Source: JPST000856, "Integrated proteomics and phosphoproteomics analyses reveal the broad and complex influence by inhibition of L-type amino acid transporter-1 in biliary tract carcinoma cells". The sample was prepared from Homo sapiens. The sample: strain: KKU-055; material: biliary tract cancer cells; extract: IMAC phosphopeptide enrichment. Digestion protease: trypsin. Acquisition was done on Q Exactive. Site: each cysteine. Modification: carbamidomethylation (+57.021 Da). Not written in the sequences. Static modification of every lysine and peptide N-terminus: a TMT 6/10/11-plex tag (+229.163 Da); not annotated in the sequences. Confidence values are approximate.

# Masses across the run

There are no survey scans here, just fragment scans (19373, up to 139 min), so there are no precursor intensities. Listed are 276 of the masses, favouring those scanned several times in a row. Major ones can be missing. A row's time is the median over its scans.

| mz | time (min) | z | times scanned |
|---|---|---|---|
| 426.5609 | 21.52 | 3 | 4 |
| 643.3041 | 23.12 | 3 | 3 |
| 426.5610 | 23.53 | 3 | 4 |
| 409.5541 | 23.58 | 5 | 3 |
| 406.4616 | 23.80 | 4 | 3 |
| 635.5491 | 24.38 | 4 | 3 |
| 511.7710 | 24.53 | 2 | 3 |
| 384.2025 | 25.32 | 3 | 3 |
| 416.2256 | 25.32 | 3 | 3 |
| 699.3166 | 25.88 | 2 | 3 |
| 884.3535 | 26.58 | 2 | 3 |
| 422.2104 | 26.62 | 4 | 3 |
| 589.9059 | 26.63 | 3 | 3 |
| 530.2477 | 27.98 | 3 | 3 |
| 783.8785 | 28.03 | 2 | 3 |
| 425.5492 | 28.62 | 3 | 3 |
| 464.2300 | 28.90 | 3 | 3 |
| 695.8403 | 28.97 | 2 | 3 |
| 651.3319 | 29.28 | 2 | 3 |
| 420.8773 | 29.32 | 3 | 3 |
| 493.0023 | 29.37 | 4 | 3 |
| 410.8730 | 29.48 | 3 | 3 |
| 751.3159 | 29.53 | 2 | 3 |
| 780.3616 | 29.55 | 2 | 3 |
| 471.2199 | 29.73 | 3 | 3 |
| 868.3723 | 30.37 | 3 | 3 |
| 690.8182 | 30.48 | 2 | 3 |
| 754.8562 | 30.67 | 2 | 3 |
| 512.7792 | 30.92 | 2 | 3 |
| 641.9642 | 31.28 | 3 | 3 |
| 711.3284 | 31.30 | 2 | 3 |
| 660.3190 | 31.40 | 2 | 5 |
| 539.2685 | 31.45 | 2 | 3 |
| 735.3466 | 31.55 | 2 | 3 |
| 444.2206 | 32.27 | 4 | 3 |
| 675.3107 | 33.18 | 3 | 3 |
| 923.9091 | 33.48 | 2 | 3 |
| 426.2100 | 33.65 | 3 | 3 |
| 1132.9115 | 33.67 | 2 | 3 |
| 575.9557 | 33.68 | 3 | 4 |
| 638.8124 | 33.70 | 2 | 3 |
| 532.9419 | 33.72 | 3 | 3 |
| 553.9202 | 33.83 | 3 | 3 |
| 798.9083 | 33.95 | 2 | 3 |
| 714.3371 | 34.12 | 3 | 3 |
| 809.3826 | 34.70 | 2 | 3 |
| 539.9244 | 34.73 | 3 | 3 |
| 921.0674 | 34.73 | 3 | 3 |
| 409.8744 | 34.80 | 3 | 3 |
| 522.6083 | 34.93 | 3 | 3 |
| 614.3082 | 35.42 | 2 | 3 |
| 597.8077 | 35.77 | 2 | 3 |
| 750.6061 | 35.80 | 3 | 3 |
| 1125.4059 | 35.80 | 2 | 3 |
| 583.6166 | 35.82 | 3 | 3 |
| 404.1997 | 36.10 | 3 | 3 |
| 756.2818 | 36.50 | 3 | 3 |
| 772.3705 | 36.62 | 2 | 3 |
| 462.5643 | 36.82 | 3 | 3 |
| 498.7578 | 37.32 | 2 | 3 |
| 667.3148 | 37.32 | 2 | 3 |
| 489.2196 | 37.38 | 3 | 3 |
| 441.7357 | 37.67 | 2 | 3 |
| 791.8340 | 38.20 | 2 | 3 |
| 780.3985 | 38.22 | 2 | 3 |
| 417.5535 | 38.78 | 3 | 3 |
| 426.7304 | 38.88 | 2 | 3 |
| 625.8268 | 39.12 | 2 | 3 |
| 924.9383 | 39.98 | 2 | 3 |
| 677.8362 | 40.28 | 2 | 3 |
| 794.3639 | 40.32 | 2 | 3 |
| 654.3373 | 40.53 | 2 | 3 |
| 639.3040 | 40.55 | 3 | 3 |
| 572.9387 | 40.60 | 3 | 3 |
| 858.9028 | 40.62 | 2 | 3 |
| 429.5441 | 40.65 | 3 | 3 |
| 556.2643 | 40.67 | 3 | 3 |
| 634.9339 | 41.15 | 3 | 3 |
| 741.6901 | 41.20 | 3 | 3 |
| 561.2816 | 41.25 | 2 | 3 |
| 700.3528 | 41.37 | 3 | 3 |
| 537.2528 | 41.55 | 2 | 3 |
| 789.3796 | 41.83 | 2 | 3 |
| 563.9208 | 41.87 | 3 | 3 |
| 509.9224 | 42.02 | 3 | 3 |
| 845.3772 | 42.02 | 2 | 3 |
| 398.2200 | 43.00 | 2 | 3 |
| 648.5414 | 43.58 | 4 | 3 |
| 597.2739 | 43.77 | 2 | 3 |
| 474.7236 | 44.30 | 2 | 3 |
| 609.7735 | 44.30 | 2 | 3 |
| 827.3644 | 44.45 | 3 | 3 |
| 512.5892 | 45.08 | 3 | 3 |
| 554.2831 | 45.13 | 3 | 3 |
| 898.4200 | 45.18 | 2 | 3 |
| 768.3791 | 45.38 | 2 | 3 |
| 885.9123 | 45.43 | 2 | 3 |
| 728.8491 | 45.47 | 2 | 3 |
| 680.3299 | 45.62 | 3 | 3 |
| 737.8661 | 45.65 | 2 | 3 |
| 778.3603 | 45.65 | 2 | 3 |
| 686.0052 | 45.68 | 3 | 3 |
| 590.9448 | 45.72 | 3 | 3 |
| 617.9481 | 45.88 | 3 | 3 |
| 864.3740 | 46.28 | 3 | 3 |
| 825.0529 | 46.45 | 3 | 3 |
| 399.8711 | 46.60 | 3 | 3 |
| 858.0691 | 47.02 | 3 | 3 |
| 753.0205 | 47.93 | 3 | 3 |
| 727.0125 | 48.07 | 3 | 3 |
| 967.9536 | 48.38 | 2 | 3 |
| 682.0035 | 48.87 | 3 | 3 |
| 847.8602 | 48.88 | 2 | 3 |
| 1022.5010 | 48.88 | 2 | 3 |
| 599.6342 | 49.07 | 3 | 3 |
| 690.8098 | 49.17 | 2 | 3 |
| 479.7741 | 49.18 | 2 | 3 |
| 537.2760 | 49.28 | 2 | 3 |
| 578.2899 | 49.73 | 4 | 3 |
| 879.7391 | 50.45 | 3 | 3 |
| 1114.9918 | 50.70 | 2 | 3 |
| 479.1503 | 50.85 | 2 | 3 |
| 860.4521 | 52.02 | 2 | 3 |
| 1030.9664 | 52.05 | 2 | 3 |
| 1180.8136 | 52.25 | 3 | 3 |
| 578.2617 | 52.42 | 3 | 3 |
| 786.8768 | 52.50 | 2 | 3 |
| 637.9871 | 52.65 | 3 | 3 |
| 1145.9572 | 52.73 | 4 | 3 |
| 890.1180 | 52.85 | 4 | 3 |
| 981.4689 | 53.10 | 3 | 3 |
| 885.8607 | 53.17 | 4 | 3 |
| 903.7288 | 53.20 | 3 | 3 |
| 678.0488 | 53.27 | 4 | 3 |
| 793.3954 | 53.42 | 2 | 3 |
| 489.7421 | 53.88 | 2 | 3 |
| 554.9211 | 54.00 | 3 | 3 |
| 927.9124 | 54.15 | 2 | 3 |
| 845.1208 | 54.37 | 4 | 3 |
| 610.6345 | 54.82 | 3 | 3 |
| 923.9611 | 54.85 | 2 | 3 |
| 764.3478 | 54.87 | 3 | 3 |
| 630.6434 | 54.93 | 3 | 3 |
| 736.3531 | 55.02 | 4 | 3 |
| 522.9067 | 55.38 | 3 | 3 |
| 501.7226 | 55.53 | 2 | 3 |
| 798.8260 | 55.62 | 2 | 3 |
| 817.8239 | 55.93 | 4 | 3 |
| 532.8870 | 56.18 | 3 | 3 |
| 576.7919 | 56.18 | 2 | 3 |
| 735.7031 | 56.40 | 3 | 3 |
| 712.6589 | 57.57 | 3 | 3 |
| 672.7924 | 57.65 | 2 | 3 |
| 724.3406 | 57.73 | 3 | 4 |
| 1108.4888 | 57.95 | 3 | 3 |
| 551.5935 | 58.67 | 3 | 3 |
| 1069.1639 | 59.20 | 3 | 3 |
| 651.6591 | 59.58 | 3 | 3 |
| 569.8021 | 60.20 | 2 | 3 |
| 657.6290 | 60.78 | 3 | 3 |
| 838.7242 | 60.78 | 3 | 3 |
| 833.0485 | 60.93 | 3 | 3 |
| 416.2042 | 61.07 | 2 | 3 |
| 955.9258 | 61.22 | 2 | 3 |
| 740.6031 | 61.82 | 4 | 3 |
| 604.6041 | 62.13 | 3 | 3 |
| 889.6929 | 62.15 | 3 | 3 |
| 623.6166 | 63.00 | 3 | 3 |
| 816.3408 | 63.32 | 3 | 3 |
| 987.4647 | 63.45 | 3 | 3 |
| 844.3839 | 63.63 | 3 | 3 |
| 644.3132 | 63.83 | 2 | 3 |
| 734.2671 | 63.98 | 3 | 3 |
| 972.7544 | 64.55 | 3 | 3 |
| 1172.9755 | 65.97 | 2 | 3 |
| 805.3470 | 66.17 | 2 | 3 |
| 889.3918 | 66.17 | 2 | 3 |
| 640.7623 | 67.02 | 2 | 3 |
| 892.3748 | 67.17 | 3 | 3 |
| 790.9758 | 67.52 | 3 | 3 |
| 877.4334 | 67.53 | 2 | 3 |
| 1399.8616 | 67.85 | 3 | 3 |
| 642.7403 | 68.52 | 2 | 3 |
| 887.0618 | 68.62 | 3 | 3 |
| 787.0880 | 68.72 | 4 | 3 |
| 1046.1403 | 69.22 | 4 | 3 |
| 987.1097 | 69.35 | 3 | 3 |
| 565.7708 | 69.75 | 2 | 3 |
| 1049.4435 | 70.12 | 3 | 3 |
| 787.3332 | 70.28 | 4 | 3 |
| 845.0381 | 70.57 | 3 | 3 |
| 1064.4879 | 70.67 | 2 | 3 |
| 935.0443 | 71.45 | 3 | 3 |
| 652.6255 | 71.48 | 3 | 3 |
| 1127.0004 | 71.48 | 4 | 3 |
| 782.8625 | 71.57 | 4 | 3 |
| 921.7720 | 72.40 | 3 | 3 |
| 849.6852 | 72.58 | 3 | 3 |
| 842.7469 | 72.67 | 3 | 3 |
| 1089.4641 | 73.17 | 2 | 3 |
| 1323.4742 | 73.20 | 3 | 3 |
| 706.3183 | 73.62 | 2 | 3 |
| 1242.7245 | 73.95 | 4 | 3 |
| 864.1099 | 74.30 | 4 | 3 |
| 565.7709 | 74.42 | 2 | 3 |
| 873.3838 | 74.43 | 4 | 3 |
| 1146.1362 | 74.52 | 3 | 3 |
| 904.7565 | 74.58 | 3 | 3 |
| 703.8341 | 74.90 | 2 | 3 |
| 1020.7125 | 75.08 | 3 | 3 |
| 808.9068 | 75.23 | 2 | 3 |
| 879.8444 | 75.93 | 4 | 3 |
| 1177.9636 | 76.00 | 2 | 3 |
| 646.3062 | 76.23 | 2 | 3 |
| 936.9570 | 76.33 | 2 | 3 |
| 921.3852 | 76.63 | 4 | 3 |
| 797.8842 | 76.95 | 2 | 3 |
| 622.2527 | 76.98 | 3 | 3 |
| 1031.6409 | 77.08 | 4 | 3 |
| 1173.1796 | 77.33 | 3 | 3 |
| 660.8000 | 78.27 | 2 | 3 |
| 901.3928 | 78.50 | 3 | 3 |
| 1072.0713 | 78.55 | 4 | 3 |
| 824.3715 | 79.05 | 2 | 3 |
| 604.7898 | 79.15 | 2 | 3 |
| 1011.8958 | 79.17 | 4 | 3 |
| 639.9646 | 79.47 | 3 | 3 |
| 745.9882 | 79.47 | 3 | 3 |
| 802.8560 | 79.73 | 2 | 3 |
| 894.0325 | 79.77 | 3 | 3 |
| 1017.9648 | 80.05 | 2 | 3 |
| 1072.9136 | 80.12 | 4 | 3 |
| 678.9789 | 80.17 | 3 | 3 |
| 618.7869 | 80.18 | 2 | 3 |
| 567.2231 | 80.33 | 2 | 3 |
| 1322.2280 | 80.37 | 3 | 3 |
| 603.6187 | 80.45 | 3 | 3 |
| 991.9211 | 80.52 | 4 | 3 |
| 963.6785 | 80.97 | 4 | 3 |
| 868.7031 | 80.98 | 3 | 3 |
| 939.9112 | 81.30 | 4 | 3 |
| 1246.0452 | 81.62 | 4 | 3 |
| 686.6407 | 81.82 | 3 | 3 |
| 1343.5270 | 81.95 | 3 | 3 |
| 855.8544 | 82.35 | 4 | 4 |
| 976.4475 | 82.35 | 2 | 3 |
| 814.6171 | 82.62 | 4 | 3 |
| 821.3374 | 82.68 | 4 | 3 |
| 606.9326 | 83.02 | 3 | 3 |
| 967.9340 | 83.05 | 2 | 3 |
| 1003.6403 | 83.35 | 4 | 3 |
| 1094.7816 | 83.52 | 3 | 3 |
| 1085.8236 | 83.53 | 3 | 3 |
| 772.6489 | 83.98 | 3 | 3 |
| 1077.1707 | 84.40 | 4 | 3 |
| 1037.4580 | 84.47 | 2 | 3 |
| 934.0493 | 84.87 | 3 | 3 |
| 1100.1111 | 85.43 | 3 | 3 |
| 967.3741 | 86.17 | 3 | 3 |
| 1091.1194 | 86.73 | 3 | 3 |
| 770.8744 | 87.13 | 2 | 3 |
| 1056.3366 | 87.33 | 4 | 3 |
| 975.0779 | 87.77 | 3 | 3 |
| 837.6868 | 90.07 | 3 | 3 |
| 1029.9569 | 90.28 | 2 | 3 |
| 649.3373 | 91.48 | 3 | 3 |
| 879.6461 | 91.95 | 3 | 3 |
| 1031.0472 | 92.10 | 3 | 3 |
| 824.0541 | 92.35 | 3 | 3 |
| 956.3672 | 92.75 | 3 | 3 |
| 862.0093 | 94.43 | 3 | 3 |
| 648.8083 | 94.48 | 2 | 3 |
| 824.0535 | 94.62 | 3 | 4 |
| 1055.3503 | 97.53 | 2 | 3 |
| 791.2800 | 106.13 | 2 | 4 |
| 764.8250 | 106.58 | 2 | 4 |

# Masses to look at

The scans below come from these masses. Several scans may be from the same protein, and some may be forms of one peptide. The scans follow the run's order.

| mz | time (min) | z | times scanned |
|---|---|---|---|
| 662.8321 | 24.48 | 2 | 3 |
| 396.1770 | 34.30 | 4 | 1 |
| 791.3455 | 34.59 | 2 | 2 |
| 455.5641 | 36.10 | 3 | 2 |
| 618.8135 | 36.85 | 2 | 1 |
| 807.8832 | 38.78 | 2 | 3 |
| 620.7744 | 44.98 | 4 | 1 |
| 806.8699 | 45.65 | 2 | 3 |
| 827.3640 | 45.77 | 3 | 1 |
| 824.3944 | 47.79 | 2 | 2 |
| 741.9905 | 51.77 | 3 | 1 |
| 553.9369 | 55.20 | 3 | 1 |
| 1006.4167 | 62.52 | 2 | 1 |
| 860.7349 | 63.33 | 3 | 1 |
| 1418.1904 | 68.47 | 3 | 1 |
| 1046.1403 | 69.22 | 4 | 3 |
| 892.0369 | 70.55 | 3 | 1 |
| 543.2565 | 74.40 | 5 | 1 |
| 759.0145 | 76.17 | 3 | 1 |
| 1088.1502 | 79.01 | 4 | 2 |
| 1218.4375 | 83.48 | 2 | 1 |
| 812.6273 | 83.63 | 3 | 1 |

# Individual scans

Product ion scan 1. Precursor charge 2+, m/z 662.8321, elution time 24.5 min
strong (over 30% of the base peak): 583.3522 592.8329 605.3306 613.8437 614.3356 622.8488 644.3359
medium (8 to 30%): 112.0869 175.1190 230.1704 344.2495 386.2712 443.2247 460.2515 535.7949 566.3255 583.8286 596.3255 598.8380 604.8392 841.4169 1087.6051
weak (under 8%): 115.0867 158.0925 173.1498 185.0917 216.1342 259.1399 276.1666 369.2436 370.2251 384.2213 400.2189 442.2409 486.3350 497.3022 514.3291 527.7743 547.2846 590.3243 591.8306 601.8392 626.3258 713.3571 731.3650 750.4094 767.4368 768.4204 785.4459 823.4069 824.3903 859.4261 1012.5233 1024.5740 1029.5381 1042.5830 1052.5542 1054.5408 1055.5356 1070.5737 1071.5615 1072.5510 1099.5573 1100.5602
Hits:
- RQS(+79.97)PSPSTR (prob. 99%)
Source protein: Serine/arginine repetitive matrix protein 1 (SRRM1, Q8IYB3)
Assigned peaks:
112.09 → R-NH3 immonium
158.09 → y1-NH3
175.12 → y1
185.09 → internal PS
230.17 → tag ion
259.14 → y2-NH3
276.17 → y2
384.22 → b5-H3PO4^2
386.27 → b1
442.24 → y4-H2O
443.22 → y4-NH3
460.25 → y4
486.34 → a2
497.30 → b2-NH3
514.33 → b2
547.28 → y5
583.35 → b3-H3PO4
613.84 → p-H3PO4^2
626.33 → y6-H2O
644.34 → y6
713.36 → y7-H3PO4
767.44 → b5-H3PO4
841.42 → y8-H3PO4

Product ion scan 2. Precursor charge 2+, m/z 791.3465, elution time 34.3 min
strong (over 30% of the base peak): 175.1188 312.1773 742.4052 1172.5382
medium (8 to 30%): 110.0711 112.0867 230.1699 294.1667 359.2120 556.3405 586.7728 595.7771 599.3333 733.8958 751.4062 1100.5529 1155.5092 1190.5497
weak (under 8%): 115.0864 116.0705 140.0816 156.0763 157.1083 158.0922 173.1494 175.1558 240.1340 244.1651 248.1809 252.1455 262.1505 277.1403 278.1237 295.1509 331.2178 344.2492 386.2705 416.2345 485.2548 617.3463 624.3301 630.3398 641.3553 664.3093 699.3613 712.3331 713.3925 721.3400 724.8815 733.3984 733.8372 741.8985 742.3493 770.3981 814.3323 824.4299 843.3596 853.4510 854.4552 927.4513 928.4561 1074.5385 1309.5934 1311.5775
Hits:
- EGS(+79.97)RPMMGDHR (prob. 99%)
Source protein: Scaffold attachment factor B2 (SAFB2, Q14151)
Assigned peaks:
110.07 → H immonium
112.09 → R-NH3 immonium
157.11 → y1-H2O
158.09 → y1-NH3
175.12 → y1
230.17 → tag ion
294.17 → y2-H2O
295.15 → y2-NH3
312.18 → y2
331.22 → a1
359.21 → b1
416.23 → b2
485.25 → b3-H3PO4
586.77 → b9-H3PO4^2
641.36 → b4-H3PO4
843.36 → y7
1172.54 → b9-H3PO4
1309.59 → b10-H3PO4

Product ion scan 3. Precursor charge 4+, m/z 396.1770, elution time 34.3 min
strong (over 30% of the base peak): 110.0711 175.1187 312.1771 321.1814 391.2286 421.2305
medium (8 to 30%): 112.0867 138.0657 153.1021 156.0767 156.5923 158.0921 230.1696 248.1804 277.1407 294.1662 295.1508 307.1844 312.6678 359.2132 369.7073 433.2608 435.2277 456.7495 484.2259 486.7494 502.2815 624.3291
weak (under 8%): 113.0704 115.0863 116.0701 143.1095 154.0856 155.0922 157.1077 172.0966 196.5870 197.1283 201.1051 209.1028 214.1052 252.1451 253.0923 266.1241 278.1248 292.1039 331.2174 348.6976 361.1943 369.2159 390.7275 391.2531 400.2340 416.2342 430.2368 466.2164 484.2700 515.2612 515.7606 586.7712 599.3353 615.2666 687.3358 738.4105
Same neutral mass as scan 2, in a different charge state and at about the same time. Shared peaks include that scan's b1, b2, y1 and y2.
Hits:
- EGS(+79.97)RPMMGDHR (prob. 99%)
Source protein: Scaffold attachment factor B2 (SAFB2, Q14151)
Assigned peaks:
110.07 → H immonium
112.09 → R-NH3 immonium
156.59 → y2^2
157.11 → y1-H2O
158.09 → y1-NH3
175.12 → y1
214.11 → y3^2
230.17 → tag ion
253.09 → internal DH
294.17 → y2-H2O
295.15 → y2-NH3
312.18 → y2
321.18 → b4-H3PO4^2
331.22 → a1
359.21 → b1
369.71 → b5-H3PO4^2
416.23 → b2
435.23 → b6-H3PO4^2
466.22 → y4-H2O
484.23 → y4
586.77 → b9-H3PO4^2
615.27 → y5
738.41 → b5-H3PO4

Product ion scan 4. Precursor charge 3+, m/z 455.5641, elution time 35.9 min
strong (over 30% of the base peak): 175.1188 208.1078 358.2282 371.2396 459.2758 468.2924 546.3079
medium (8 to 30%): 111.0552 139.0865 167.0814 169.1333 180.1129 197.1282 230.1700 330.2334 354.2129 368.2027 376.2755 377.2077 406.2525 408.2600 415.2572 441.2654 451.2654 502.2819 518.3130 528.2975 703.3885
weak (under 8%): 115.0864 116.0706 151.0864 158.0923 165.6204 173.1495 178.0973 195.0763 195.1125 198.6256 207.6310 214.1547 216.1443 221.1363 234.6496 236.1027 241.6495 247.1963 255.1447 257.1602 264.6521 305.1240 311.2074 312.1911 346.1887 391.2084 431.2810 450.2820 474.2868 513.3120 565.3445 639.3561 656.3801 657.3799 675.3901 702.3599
Hits:
- QTSSS(+79.97)PPPVR (prob. 80%)
- QTSS(+79.97)SPPPVR (prob. 10%)
Same sequence; the site is what is uncertain.
Source protein: Serine/arginine repetitive matrix protein 1 (SRRM1, Q8IYB3)
Assigned peaks (first sequence):
158.09 → y1-NH3
169.13 → internal PV-CO
175.12 → y1
195.11 → internal PP
197.13 → internal PV
230.17 → tag ion
234.65 → y4^2
257.16 → y2-NH3
330.23 → a1
354.21 → y3-NH3
358.23 → b1
371.24 → y3
431.28 → a2
441.27 → b2-H2O
450.28 → y4-H2O
451.27 → y4-NH3
459.28 → b2
468.29 → y4
518.31 → a3
528.30 → b3-H2O
546.31 → b3
565.34 → y5
702.36 → b5-H3PO4

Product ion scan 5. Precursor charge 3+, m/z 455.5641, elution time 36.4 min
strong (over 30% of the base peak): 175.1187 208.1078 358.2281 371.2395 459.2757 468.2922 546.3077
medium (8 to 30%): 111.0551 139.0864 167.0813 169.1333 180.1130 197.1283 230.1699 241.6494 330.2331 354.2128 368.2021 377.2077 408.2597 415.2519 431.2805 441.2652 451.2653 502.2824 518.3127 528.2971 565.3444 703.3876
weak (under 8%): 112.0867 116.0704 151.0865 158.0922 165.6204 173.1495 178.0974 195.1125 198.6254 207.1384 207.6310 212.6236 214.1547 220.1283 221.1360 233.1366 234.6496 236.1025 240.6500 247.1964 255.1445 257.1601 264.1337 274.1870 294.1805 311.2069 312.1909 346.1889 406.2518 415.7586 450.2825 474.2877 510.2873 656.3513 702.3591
Hits:
- QTSSS(+79.97)PPPVR (prob. 85%)
- QTSS(+79.97)SPPPVR (prob. 15%)
Same sequence; the site is what is uncertain.
Source protein: Serine/arginine repetitive matrix protein 1 (SRRM1, Q8IYB3)
Assigned peaks (first sequence):
112.09 → R-NH3 immonium
158.09 → y1-NH3
169.13 → internal PV-CO
175.12 → y1
195.11 → internal PP
197.13 → internal PV
230.17 → tag ion
234.65 → y4^2
257.16 → y2-NH3
274.19 → y2
294.18 → internal PPV
330.23 → a1
354.21 → y3-NH3
358.23 → b1
371.24 → y3
431.28 → a2
441.27 → b2-H2O
450.28 → y4-H2O
451.27 → y4-NH3
459.28 → b2
468.29 → y4
518.31 → a3
528.30 → b3-H2O
546.31 → b3
565.34 → y5
702.36 → b5-H3PO4

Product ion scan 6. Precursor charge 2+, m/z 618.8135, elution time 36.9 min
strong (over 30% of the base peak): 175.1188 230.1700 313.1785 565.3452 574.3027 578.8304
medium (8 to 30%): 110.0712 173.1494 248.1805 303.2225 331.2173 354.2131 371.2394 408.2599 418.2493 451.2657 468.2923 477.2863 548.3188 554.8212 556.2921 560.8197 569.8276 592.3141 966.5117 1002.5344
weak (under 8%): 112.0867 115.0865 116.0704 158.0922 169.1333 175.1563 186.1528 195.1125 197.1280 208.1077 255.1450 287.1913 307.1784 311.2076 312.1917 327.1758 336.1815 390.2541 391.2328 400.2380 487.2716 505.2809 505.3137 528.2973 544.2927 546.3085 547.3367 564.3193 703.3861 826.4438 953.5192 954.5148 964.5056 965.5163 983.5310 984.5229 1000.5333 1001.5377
Relative to scan 5, the neutral mass is about 128.06 Da lighter. Shared peaks include that scan's y1, y3, y4 and y5. Moved by the same mass: that scan's b2 to 331.22 (b1 here), b3 to 418.25 (b2 here).
Hits:
- TSSS(+79.97)PPPVR (prob. 98%)
Source protein: Serine/arginine repetitive matrix protein 1 (SRRM1, Q8IYB3)
Assigned peaks:
112.09 → R-NH3 immonium
158.09 → y1-NH3
169.13 → internal PV-CO
175.12 → y1
195.11 → internal PP
197.13 → internal PV
230.17 → tag ion
303.22 → a1
331.22 → b1
354.21 → y3-NH3
371.24 → y3
390.25 → a2
391.23 → internal PPPV
400.24 → b2-H2O
418.25 → b2
451.27 → y4-NH3
468.29 → y4
477.29 → a3
487.27 → b3-H2O
505.28 → b3
548.32 → y5-NH3
565.35 → y5
569.83 → p-H3PO4^2
574.30 → b4-H3PO4

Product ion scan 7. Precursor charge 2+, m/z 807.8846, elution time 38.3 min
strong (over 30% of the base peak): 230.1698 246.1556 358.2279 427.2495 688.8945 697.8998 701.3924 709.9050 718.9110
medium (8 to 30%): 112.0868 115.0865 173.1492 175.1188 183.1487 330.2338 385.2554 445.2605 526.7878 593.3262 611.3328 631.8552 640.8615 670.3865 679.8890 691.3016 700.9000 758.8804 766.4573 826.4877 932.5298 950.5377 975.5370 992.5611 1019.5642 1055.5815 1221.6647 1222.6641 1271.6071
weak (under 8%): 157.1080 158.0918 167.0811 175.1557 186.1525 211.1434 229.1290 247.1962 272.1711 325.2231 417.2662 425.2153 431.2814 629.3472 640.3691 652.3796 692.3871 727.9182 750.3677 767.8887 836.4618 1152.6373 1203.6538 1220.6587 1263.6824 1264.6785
Hits:
- QS(+79.97)PS(+79.97)PSTRPIR (prob. 25%)
- QS(+79.97)PSPS(+79.97)TRPIR (prob. 20%)
- QSPS(+79.97)PS(+79.97)TRPIR (prob. 15%)
- QSPSPS(+79.97)T(+79.97)RPIR (prob. 15%)
- anything else (prob. 25%)
Same sequence; the site is what is uncertain.
Source protein: Serine/arginine repetitive matrix protein 1 (SRRM1, Q8IYB3), if the peptide is right
Assigned peaks (first sequence):
112.09 → R-NH3 immonium
157.11 → y1-H2O
158.09 → y1-NH3
175.12 → y1
230.17 → tag ion
330.23 → a1
358.23 → b1
385.26 → y3
427.25 → b2-H3PO4
652.38 → internal PSTRPI
691.30 → b4-H3PO4
758.88 → p-H3PO4^2
826.49 → y7
992.56 → y9-H3PO4

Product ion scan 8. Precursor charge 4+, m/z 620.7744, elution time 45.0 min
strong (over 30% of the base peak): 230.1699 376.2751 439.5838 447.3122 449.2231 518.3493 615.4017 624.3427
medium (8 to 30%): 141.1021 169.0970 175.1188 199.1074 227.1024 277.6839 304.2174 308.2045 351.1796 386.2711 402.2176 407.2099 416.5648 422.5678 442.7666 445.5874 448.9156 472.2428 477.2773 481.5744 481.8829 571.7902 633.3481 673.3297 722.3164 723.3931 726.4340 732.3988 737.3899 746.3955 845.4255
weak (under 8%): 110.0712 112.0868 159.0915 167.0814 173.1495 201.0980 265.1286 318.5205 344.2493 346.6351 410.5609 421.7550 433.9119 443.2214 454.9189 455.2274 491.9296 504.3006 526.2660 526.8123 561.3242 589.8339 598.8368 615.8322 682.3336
Hits:
- RVS(+79.97)SSRS(+79.97)VS(+79.97)GS(+79.97)PEPAAK (prob. 70%)
- RVS(+79.97)SS(+79.97)RSVS(+79.97)GS(+79.97)PEPAAK (prob. 5%)
- RVS(+79.97)S(+79.97)SRSVS(+79.97)GS(+79.97)PEPAAK (prob. 5%)
- RVSS(+79.97)SRS(+79.97)VS(+79.97)GS(+79.97)PEPAAK (prob. 5%)
Same sequence; the site is what is uncertain.
Source protein: Serine/arginine repetitive matrix protein 1 (SRRM1, Q8IYB3)
Assigned peaks (first sequence):
112.09 → R-NH3 immonium
230.17 → tag ion
277.68 → b3-H3PO4^2
308.20 → y4^2
376.28 → y1
386.27 → b1
442.77 → b6-H3PO4^2
447.31 → y2
518.35 → y3
526.27 → b7-H3PO4^2
615.40 → y4
624.34 → a3
726.43 → y5-H2O

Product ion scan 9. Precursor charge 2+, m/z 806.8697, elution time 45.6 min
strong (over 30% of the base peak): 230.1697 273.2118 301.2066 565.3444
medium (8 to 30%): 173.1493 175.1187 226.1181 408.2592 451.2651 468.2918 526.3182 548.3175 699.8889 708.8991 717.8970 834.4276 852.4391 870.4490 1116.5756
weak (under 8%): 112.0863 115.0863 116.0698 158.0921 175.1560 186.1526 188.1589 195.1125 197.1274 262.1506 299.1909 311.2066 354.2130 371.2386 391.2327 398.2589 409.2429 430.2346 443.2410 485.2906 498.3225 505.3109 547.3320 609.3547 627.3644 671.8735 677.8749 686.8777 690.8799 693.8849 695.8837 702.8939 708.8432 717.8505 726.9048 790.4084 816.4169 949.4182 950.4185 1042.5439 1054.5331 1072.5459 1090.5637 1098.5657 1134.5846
Hits:
- APQTS(+79.97)SS(+79.97)PPPVR (prob. 50%)
- APQTSS(+79.97)S(+79.97)PPPVR (prob. 40%)
- APQTS(+79.97)S(+79.97)SPPPVR (prob. 5%)
Same sequence; the site is what is uncertain.
Source protein: Serine/arginine repetitive matrix protein 1 (SRRM1, Q8IYB3)
Assigned peaks (first sequence):
112.09 → R-NH3 immonium
158.09 → y1-NH3
175.12 → y1
195.11 → internal PP
197.13 → internal PV
226.12 → internal PQ
230.17 → tag ion
273.21 → a1
301.21 → b1
354.21 → y3-NH3
371.24 → y3
391.23 → internal PPPV
398.26 → b2
451.27 → y4-NH3
468.29 → y4
498.32 → a3
526.32 → b3
548.32 → y5-NH3
565.34 → y5
609.35 → b4-H2O
627.36 → b4
950.42 → b7-H3PO4

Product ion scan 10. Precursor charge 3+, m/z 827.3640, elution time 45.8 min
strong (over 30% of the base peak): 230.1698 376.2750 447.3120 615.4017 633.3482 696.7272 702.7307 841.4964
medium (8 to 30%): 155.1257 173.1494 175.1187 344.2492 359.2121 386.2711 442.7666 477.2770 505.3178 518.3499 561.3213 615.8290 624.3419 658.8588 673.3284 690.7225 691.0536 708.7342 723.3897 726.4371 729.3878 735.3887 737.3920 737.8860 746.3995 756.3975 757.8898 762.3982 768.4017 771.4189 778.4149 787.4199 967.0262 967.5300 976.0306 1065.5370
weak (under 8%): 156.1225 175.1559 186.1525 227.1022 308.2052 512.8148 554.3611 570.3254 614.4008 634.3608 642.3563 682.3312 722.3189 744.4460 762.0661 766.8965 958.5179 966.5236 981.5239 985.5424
Hits:
- RVS(+79.97)SSRS(+79.97)VS(+79.97)GS(+79.97)PEPAAK (prob. 35%)
- RVSS(+79.97)SRS(+79.97)VS(+79.97)GS(+79.97)PEPAAK (prob. 20%)
- RVSSS(+79.97)RS(+79.97)VS(+79.97)GS(+79.97)PEPAAK (prob. 20%)
- anything else (prob. 25%)
Same sequence; the site is what is uncertain.
Source protein: Serine/arginine repetitive matrix protein 1 (SRRM1, Q8IYB3), if the peptide is right
Assigned peaks (first sequence):
230.17 → tag ion
308.21 → y4^2
376.28 → y1
386.27 → b1
442.77 → b6-H3PO4^2
447.31 → y2
518.35 → y3
554.36 → b3-H3PO4
615.40 → y4
624.34 → a3
726.44 → y5-H2O
744.45 → y5
841.50 → y6

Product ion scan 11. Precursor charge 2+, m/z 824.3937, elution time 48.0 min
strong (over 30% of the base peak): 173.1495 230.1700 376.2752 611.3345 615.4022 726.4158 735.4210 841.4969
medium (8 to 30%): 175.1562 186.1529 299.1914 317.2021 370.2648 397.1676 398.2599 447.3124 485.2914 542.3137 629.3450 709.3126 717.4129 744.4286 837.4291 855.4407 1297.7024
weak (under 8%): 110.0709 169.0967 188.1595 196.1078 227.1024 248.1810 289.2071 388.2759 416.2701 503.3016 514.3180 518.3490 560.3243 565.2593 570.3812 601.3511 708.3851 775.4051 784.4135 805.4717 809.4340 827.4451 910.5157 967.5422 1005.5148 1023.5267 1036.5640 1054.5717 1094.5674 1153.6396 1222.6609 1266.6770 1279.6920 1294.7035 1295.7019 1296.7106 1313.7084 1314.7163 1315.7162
Hits:
- S(+79.97)VSGS(+79.97)PEPAAK (prob. 98%)
Source protein: Serine/arginine repetitive matrix protein 1 (SRRM1, Q8IYB3)
Assigned peaks:
230.17 → tag ion
376.28 → y1
397.17 → b1
398.26 → b2-H3PO4
447.31 → y2
485.29 → b3-H3PO4
518.35 → y3
542.31 → b4-H3PO4
565.26 → b3-H2O
615.40 → y4
709.31 → b5-H3PO4
775.41 → p-H3PO4^2
841.50 → y6
910.52 → y7-H3PO4
967.54 → y8-H3PO4
1054.57 → y9-H3PO4
1153.64 → y10-H3PO4

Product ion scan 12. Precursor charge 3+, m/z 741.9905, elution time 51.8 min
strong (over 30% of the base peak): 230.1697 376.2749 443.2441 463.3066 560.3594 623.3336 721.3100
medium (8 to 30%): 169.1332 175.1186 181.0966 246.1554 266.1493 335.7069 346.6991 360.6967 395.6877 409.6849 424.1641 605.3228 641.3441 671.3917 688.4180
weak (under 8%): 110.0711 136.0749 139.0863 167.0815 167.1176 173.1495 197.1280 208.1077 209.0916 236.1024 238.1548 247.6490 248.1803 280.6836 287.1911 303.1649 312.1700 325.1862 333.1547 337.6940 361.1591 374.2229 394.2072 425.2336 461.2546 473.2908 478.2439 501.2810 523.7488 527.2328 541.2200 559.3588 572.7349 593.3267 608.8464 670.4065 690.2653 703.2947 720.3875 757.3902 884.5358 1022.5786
Hits:
- GSS(+79.97)PT(+79.97)PPCS(+79.97)PVQPSK (prob. 98%)
Source protein: Double-stranded RNA-binding protein Staufen homolog 2 (STAU2, Q9NUL3)
Assigned peaks:
169.13 → internal PV-CO
197.13 → internal PV
230.17 → tag ion
280.68 → y3^2
287.19 → b1
325.19 → internal PVQ
335.71 → y4-H2O^2
374.22 → b2
376.27 → y1
443.24 → b3-H3PO4
463.31 → y2
541.22 → b3
560.36 → y3
670.41 → y4-H2O
671.39 → y4-NH3
688.42 → y4
721.31 → b5-H3PO4
884.54 → y6

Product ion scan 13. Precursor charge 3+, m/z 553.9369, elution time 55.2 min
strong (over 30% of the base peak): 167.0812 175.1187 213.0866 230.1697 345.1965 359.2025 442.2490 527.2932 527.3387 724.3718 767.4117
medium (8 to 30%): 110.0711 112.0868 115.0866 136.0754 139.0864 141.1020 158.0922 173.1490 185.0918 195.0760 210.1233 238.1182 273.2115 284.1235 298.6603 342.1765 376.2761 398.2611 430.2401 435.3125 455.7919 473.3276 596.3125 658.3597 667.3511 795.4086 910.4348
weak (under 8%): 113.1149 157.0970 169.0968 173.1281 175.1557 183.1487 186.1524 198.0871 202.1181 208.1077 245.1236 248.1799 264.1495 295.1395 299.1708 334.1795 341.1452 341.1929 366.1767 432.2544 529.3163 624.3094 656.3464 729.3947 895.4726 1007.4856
Hits:
- DPLPDAGAS(+79.97)PAPSR (prob. 99%)
Source protein: Protein phosphatase 1D (PPM1D, O15297)
Assigned peaks:
112.09 → R-NH3 immonium
141.10 → internal PA-CO
157.10 → internal PS-CO
158.09 → y1-NH3
167.08 → internal PS-H2O
169.10 → internal PA
175.12 → y1
185.09 → internal PS
213.09 → internal PD
230.17 → tag ion
245.12 → y2-NH3
264.15 → y5^2
284.12 → internal PDA
298.66 → y6-H3PO4^2
334.18 → y7-H3PO4^2
341.15 → internal PDAG
341.19 → y3-H2O
342.18 → y3-NH3
345.20 → b1
359.20 → y3
430.24 → y4
442.25 → b2
527.29 → y5
527.34 → a3
596.31 → y6-H3PO4
667.35 → y7-H3PO4
724.37 → y8-H3PO4
767.41 → b5
795.41 → y9-H3PO4
895.47 → b7
910.43 → y10-H3PO4
1007.49 → y11-H3PO4

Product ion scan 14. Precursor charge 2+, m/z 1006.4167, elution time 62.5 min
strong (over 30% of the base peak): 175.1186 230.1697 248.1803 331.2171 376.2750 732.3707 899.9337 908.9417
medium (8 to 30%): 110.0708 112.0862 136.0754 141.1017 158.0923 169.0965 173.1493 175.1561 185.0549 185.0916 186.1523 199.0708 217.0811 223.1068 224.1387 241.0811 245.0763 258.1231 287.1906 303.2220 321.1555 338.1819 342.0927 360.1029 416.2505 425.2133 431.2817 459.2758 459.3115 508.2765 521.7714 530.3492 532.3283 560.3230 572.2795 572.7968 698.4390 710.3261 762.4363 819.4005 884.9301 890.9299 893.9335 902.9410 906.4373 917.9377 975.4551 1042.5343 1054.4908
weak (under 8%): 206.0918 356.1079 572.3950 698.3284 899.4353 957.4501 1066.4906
Hits:
- TQTGDSSS(+79.97)IS(+79.97)SFSYR (prob. 60%)
- TQTGDSSS(+79.97)ISS(+79.97)FSYR (prob. 15%)
- TQTGDSSSIS(+79.97)S(+79.97)FSYR (prob. 10%)
- TQTGDSS(+79.97)SIS(+79.97)SFSYR (prob. 5%)
Same sequence; the site is what is uncertain.
Source protein: GRIP1-associated protein 1 (GRIPAP1, Q4V328)
Assigned peaks (first sequence):
112.09 → R-NH3 immonium
136.08 → Y immonium
158.09 → y1-NH3
175.12 → y1
230.17 → tag ion
303.22 → a1
321.16 → y2-NH3
331.22 → b1
338.18 → y2
425.21 → y3
431.28 → a2
459.28 → b2
532.33 → a3
560.32 → b3
572.28 → y4
732.37 → b5
819.40 → b6
906.44 → b7
975.46 → b8-H3PO4

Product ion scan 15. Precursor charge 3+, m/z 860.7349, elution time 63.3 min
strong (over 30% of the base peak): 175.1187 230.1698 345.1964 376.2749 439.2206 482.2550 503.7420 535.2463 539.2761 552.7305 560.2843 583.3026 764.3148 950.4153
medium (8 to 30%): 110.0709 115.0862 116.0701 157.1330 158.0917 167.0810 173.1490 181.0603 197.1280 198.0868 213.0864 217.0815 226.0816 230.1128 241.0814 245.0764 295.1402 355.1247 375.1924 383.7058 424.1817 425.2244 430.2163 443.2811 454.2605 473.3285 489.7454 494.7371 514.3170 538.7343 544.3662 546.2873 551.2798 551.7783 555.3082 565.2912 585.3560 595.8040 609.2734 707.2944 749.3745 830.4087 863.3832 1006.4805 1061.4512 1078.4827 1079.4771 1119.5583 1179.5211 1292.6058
Hits:
- DHTPS(+79.97)QELALTQSVGGDSSADR (prob. 95%)
Source protein: N(6)-adenosine-methyltransferase catalytic subunit METTL3 (METTL3, Q86U44)
Assigned peaks:
110.07 → H immonium
158.09 → y1-NH3
175.12 → y1
230.11 → internal TQ
230.17 → tag ion
345.20 → b1
375.19 → b5-H3PO4^2
424.18 → b5^2
439.22 → b6-H3PO4^2
454.26 → a2
482.26 → b2
503.74 → b7-H3PO4^2
535.25 → y5
552.73 → b7^2
555.31 → a3
560.28 → b8-H3PO4^2
565.29 → b3-H2O
583.30 → b3
595.80 → b9-H3PO4^2
609.27 → b8^2
707.29 → y7
749.37 → b5-H3PO4
764.31 → y8
863.38 → y9
950.42 → y10
1006.48 → b7-H3PO4
1061.45 → y11-NH3
1078.48 → y11
1079.48 → y11 iso1
1119.56 → b8-H3PO4
1179.52 → y12
1292.61 → y13

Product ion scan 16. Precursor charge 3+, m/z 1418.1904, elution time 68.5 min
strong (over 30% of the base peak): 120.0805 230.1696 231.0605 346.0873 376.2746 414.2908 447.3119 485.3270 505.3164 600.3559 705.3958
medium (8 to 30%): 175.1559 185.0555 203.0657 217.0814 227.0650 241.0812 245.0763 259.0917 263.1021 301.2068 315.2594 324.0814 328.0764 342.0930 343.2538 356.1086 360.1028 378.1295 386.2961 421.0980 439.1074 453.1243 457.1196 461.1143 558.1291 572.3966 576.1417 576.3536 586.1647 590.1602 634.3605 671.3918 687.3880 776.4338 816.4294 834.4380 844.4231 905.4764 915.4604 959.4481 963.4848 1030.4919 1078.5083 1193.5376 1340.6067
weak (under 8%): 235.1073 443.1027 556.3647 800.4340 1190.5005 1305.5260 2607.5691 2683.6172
Hits:
- LAADEDDDDDDEEDDDEDDDDDDFDDEEAEEKA (prob. 90%)
Source protein: Nucleophosmin (NPM1, P06748)
Assigned peaks:
120.08 → F immonium
230.17 → tag ion
315.26 → a1
342.09 → internal DED-H2O
343.25 → b1
346.09 → internal DDD
360.10 → internal DED
378.13 → internal DDF
386.30 → a2
414.29 → b2
447.31 → y2
461.11 → internal DDDD
485.33 → b3
576.35 → y3
600.36 → b4
687.39 → y4-H2O
705.40 → y4
776.43 → y5
816.43 → a6
844.42 → b6
905.48 → y6
959.45 → b7

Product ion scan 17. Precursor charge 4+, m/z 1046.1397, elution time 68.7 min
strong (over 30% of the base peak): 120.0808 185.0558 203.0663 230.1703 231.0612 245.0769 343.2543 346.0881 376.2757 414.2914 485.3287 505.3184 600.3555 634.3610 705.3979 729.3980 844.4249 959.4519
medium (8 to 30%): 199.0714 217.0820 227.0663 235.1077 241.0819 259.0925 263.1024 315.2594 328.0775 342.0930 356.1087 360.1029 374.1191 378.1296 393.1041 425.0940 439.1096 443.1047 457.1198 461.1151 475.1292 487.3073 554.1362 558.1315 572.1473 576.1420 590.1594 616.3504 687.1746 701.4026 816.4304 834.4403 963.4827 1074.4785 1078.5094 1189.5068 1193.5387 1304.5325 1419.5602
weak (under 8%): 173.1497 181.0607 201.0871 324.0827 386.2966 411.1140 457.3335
Compared with scan 16, the neutral mass is about 71.02 Da lighter. Recurring here: scan 16's b1, b2, b3, b4, b6 and b7. Shifted by that mass: that scan's y4 to 634.36 (y3 here), y5 to 705.40 (y4 here), y6 to 834.44 (y5 here).
Hits:
- LAADEDDDDDDEEDDDEDDDDDDFDDEEAEEK (prob. 99%)
Source protein: Nucleophosmin (NPM1, P06748)
Assigned peaks:
120.08 → F immonium
201.09 → internal EA
203.07 → internal DD-CO
217.08 → internal DE-CO
227.07 → internal DE-H2O
230.17 → tag ion
231.06 → internal DD
235.11 → internal DF-CO
241.08 → internal EE-H2O
245.08 → internal DE
259.09 → internal EE
263.10 → internal DF
315.26 → a1
342.09 → internal DED-H2O
343.25 → b1
346.09 → internal DDD
356.11 → internal DEE-H2O
360.10 → internal DED
374.12 → internal DEE
376.28 → y1
378.13 → internal DDF
386.30 → a2
414.29 → b2
457.33 → a3
461.12 → internal DDDD
475.13 → internal DEDD
485.33 → b3
487.31 → y2-H2O
505.32 → y2
600.36 → b4
616.35 → y3-H2O
634.36 → y3
701.40 → a5
705.40 → y4
729.40 → b5
816.43 → y5-H2O
834.44 → y5
844.42 → b6
959.45 → b7
963.48 → y6
1074.48 → b8
1078.51 → y7
1189.51 → b9
1193.54 → y8
1304.53 → b10
1419.56 → b11

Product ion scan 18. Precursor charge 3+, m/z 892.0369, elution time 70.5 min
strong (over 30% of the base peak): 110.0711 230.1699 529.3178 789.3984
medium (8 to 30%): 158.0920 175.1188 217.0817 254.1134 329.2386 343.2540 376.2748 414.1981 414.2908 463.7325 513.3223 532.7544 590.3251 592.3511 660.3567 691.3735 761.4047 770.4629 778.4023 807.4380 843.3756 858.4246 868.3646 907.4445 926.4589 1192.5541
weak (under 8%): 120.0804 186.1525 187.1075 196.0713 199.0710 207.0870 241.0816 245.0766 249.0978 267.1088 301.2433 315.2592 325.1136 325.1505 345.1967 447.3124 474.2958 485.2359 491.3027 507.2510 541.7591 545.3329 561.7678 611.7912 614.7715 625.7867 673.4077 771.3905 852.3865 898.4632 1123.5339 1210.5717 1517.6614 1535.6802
Hits:
- LADMEHSS(+79.97)GESS(+79.97)FESTGTGLSR (prob. 70%)
- LADMEHSS(+79.97)GES(+79.97)SFESTGTGLSR (prob. 15%)
- LADMEHS(+79.97)SGESS(+79.97)FESTGTGLSR (prob. 10%)
Same sequence; the site is what is uncertain.
Source protein: Transcription factor HIVEP2 (HIVEP2, P31629)
Assigned peaks (first sequence):
110.07 → H immonium
120.08 → F immonium
158.09 → y1-NH3
175.12 → y1
199.07 → internal ES-H2O
217.08 → internal ES
230.17 → tag ion
249.10 → internal EH-H2O
267.11 → internal EH
315.26 → a1
343.25 → b1
414.29 → b2
463.73 → b6^2
507.25 → b7^2
529.32 → b3
541.76 → b8-H3PO4^2
590.33 → y6
660.36 → b4
691.37 → y7
761.40 → a5
771.39 → b5-H2O
778.40 → y8
789.40 → b5
898.46 → a6
907.44 → y9
926.46 → b6
1123.53 → y11-H3PO4
1210.57 → y12-H3PO4

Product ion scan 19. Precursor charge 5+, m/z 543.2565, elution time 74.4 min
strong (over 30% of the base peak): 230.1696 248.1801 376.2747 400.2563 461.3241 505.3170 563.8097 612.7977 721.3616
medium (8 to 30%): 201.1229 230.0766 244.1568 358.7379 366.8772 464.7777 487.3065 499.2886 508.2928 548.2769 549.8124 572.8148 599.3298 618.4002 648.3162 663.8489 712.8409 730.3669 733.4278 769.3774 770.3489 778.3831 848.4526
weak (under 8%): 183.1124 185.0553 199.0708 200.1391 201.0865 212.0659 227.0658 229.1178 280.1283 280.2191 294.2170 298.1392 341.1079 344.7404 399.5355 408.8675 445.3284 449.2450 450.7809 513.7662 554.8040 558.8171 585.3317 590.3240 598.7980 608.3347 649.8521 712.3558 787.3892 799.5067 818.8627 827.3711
Hits:
- KET(+79.97)ES(+79.97)EAEDNLDDLEK (prob. 99%)
Source protein: Serine/arginine repetitive matrix protein 1 (SRRM1, Q8IYB3)
Assigned peaks:
201.09 → internal EA
201.12 → internal LD-CO
229.12 → internal LD
230.08 → internal DN
230.17 → tag ion
244.16 → y2-H2O^2
294.22 → b1^2
358.74 → b2^2
376.27 → y1
400.26 → b3-H3PO4^2
449.25 → b3^2
464.78 → b4-H3PO4^2
487.31 → y2-H2O
505.32 → y2
513.77 → b4^2
548.28 → b5-H3PO4^2
612.80 → b6-H3PO4^2
618.40 → y3
648.32 → b7-H3PO4^2
712.84 → b8-H3PO4^2
733.43 → y4
770.35 → b9-H3PO4^2
799.51 → b3-H3PO4
827.37 → b10-H3PO4^2
848.45 → y5

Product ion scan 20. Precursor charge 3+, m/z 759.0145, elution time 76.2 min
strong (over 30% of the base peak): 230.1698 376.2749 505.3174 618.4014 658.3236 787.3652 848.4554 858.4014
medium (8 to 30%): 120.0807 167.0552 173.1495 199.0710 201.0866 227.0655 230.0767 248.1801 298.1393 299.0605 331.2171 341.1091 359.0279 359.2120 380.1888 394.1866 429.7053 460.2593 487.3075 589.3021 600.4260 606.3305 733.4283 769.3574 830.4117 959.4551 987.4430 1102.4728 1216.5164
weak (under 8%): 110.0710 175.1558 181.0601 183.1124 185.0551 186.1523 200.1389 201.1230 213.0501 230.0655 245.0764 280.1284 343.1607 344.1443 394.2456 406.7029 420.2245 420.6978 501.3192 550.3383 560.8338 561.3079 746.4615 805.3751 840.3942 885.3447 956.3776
Against scan 19, the neutral mass is about 437.22 Da lighter. The peaks in common include scan 19's y1, y2, y3, y4 and y5.
Hits:
- ETES(+79.97)EAEDNLDDLEK (prob. 99%)
Source protein: Serine/arginine repetitive matrix protein 1 (SRRM1, Q8IYB3)
Assigned peaks:
201.09 → internal EA
227.07 → internal ED-H2O
230.08 → internal DN
230.17 → tag ion
245.08 → internal ED
331.22 → a1
343.16 → internal DNL
344.14 → internal LDD
359.21 → b1
376.27 → y1
460.26 → b2
487.31 → y2-H2O
505.32 → y2
561.31 → a3
589.30 → b3
618.40 → y3
658.32 → b4-H3PO4
733.43 → y4
787.37 → b5-H3PO4
848.46 → y5
858.40 → b6-H3PO4
885.34 → b5
956.38 → b6
987.44 → b7-H3PO4
1102.47 → b8-H3PO4
1216.52 → b9-H3PO4

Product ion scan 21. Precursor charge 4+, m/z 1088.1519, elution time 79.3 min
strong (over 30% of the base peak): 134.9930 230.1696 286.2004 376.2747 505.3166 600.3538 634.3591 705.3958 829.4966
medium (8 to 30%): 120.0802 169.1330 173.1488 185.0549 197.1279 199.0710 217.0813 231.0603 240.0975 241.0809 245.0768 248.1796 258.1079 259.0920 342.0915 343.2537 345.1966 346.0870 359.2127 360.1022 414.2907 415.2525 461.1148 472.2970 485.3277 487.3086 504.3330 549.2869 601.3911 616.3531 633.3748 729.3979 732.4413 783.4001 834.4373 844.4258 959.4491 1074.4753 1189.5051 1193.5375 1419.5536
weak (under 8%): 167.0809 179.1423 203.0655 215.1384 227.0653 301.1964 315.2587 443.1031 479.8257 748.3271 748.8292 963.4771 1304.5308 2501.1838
Relative to scan 16, this peptide measures about 97.03 Da heavier. The peaks in common include that scan's b1, b2, b3, b4, b6 and b7.
Hits:
- LAADEDDDDDDEEDDDEDDDDDDFDDEEAEEKAP (prob. 90%)
Source protein: Nucleophosmin (NPM1, P06748)
Assigned peaks:
120.08 → F immonium
230.17 → tag ion
315.26 → a1
343.25 → b1
414.29 → b2
485.33 → b3
600.35 → b4
729.40 → b5
844.43 → b6
959.45 → b7
1074.48 → b8
1189.51 → b9
1304.53 → b10
1419.55 → b11

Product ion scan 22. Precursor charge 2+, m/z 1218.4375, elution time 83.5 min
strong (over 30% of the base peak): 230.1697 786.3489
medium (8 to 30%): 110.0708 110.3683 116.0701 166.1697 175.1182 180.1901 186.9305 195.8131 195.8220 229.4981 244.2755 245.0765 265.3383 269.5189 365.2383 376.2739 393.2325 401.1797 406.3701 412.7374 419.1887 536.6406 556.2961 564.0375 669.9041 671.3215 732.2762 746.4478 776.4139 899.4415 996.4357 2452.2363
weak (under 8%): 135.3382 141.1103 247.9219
Hits:
- YYDDIYFDS(+79.97)DS(+79.97)EDEDR (prob. 60%)
- YYDDIY(+79.97)FDSDS(+79.97)EDEDR (prob. 40%)
Same sequence; the site is what is uncertain.
Source protein: E2F-associated phosphoprotein (EAPP, Q56P03)
Assigned peaks (first sequence):
175.12 → y1
230.17 → tag ion
365.24 → a1
393.23 → b1
401.18 → y3-H2O
419.19 → y3
556.30 → b2
671.32 → b3
732.28 → y6-H3PO4
786.35 → b4

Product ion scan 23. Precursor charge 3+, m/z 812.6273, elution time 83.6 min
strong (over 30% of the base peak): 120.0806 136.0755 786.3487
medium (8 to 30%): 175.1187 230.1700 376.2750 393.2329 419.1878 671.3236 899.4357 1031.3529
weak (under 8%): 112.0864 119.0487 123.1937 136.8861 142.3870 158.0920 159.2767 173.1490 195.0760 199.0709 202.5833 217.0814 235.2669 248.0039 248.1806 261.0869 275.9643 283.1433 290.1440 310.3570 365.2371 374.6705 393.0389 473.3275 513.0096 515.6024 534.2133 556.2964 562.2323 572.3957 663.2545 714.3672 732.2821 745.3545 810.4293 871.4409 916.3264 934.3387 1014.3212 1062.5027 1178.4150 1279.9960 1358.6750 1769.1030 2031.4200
Hits:
- YYDDIYFDS(+79.97)DS(+79.97)EDEDR (prob. 45%)
- YYDDIY(+79.97)FDSDS(+79.97)EDEDR (prob. 40%)
- YYDDIY(+79.97)FDS(+79.97)DSEDEDR (prob. 10%)
Same sequence; the site is what is uncertain.
Source protein: E2F-associated phosphoprotein (EAPP, Q56P03)
Assigned peaks (first sequence):
112.09 → R-NH3 immonium
120.08 → F immonium
136.08 → Y immonium
158.09 → y1-NH3
175.12 → y1
230.17 → tag ion
290.14 → y2
365.24 → a1
393.23 → b1
419.19 → y3
534.21 → y4
556.30 → b2
663.25 → y5
671.32 → b3
732.28 → y6-H3PO4
786.35 → b4
871.44 → a5
899.44 → b5
1062.50 → b6

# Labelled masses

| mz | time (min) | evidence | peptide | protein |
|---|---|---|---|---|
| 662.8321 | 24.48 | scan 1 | RQS(+79.97)PSPSTR | SRRM1 |
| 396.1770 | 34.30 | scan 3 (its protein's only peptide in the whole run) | EGS(+79.97)RPMMGDHR | SAFB2 (rests on one peptide) |
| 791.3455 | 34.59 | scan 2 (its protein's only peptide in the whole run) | EGS(+79.97)RPMMGDHR | SAFB2 (rests on one peptide) |
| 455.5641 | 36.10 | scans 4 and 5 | QTSSS(+79.97)PPPVR (site uncertain) | SRRM1 |
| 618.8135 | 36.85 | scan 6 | TSSS(+79.97)PPPVR | SRRM1 |
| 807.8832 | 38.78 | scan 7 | QS(+79.97)PS(+79.97)PSTRPIR (only a guess) | SRRM1, if the peptide is right |
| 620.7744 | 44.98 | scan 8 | RVS(+79.97)SSRS(+79.97)VS(+79.97)GS(+79.97)PEPAAK (site uncertain) | SRRM1 |
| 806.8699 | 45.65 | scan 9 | APQTS(+79.97)SS(+79.97)PPPVR (site uncertain) | SRRM1 |
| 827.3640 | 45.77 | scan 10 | RVS(+79.97)SSRS(+79.97)VS(+79.97)GS(+79.97)PEPAAK (only a guess) | SRRM1, if the peptide is right |
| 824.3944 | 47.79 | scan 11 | S(+79.97)VSGS(+79.97)PEPAAK | SRRM1 |
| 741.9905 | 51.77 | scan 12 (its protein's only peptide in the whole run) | GSS(+79.97)PT(+79.97)PPCS(+79.97)PVQPSK | STAU2 (rests on one peptide) |
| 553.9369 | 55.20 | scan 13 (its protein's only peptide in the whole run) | DPLPDAGAS(+79.97)PAPSR | PPM1D (rests on one peptide) |
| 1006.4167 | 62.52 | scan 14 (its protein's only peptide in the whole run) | TQTGDSSS(+79.97)IS(+79.97)SFSYR (site uncertain) | GRIPAP1 (rests on one peptide) |
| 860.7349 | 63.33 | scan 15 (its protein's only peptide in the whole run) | DHTPS(+79.97)QELALTQSVGGDSSADR | METTL3 (rests on one peptide) |
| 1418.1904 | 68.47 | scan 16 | LAADEDDDDDDEEDDDEDDDDDDFDDEEAEEKA | NPM1 |
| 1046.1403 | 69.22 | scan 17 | LAADEDDDDDDEEDDDEDDDDDDFDDEEAEEK | NPM1 |
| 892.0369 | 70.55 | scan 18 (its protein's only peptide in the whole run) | LADMEHSS(+79.97)GESS(+79.97)FESTGTGLSR (site uncertain) | HIVEP2 (rests on one peptide) |
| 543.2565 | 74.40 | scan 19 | KET(+79.97)ES(+79.97)EAEDNLDDLEK | SRRM1 |
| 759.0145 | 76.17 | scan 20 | ETES(+79.97)EAEDNLDDLEK | SRRM1 |
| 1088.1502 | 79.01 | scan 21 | LAADEDDDDDDEEDDDEDDDDDDFDDEEAEEKAP | NPM1 |
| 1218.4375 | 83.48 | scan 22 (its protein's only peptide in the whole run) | YYDDIYFDS(+79.97)DS(+79.97)EDEDR (site uncertain) | EAPP (rests on one peptide) |
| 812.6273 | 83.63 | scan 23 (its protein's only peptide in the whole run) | YYDDIYFDS(+79.97)DS(+79.97)EDEDR (site uncertain) | EAPP (rests on one peptide) |

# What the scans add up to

- Scans 1, 4, 5, 6, 8, 9, 11, 19 and 20: 8 peptides of Serine/arginine repetitive matrix protein 1 (SRRM1, Q8IYB3). These scans cover residues 690-701, 711-719, 746-762 and 870-885 of its 904 residues. Scans 7 and 10 may belong here too.
- Scans 16, 17 and 21: 3 peptides of Nucleophosmin (NPM1, P06748). These scans cover residues 158-191 of its 294 residues.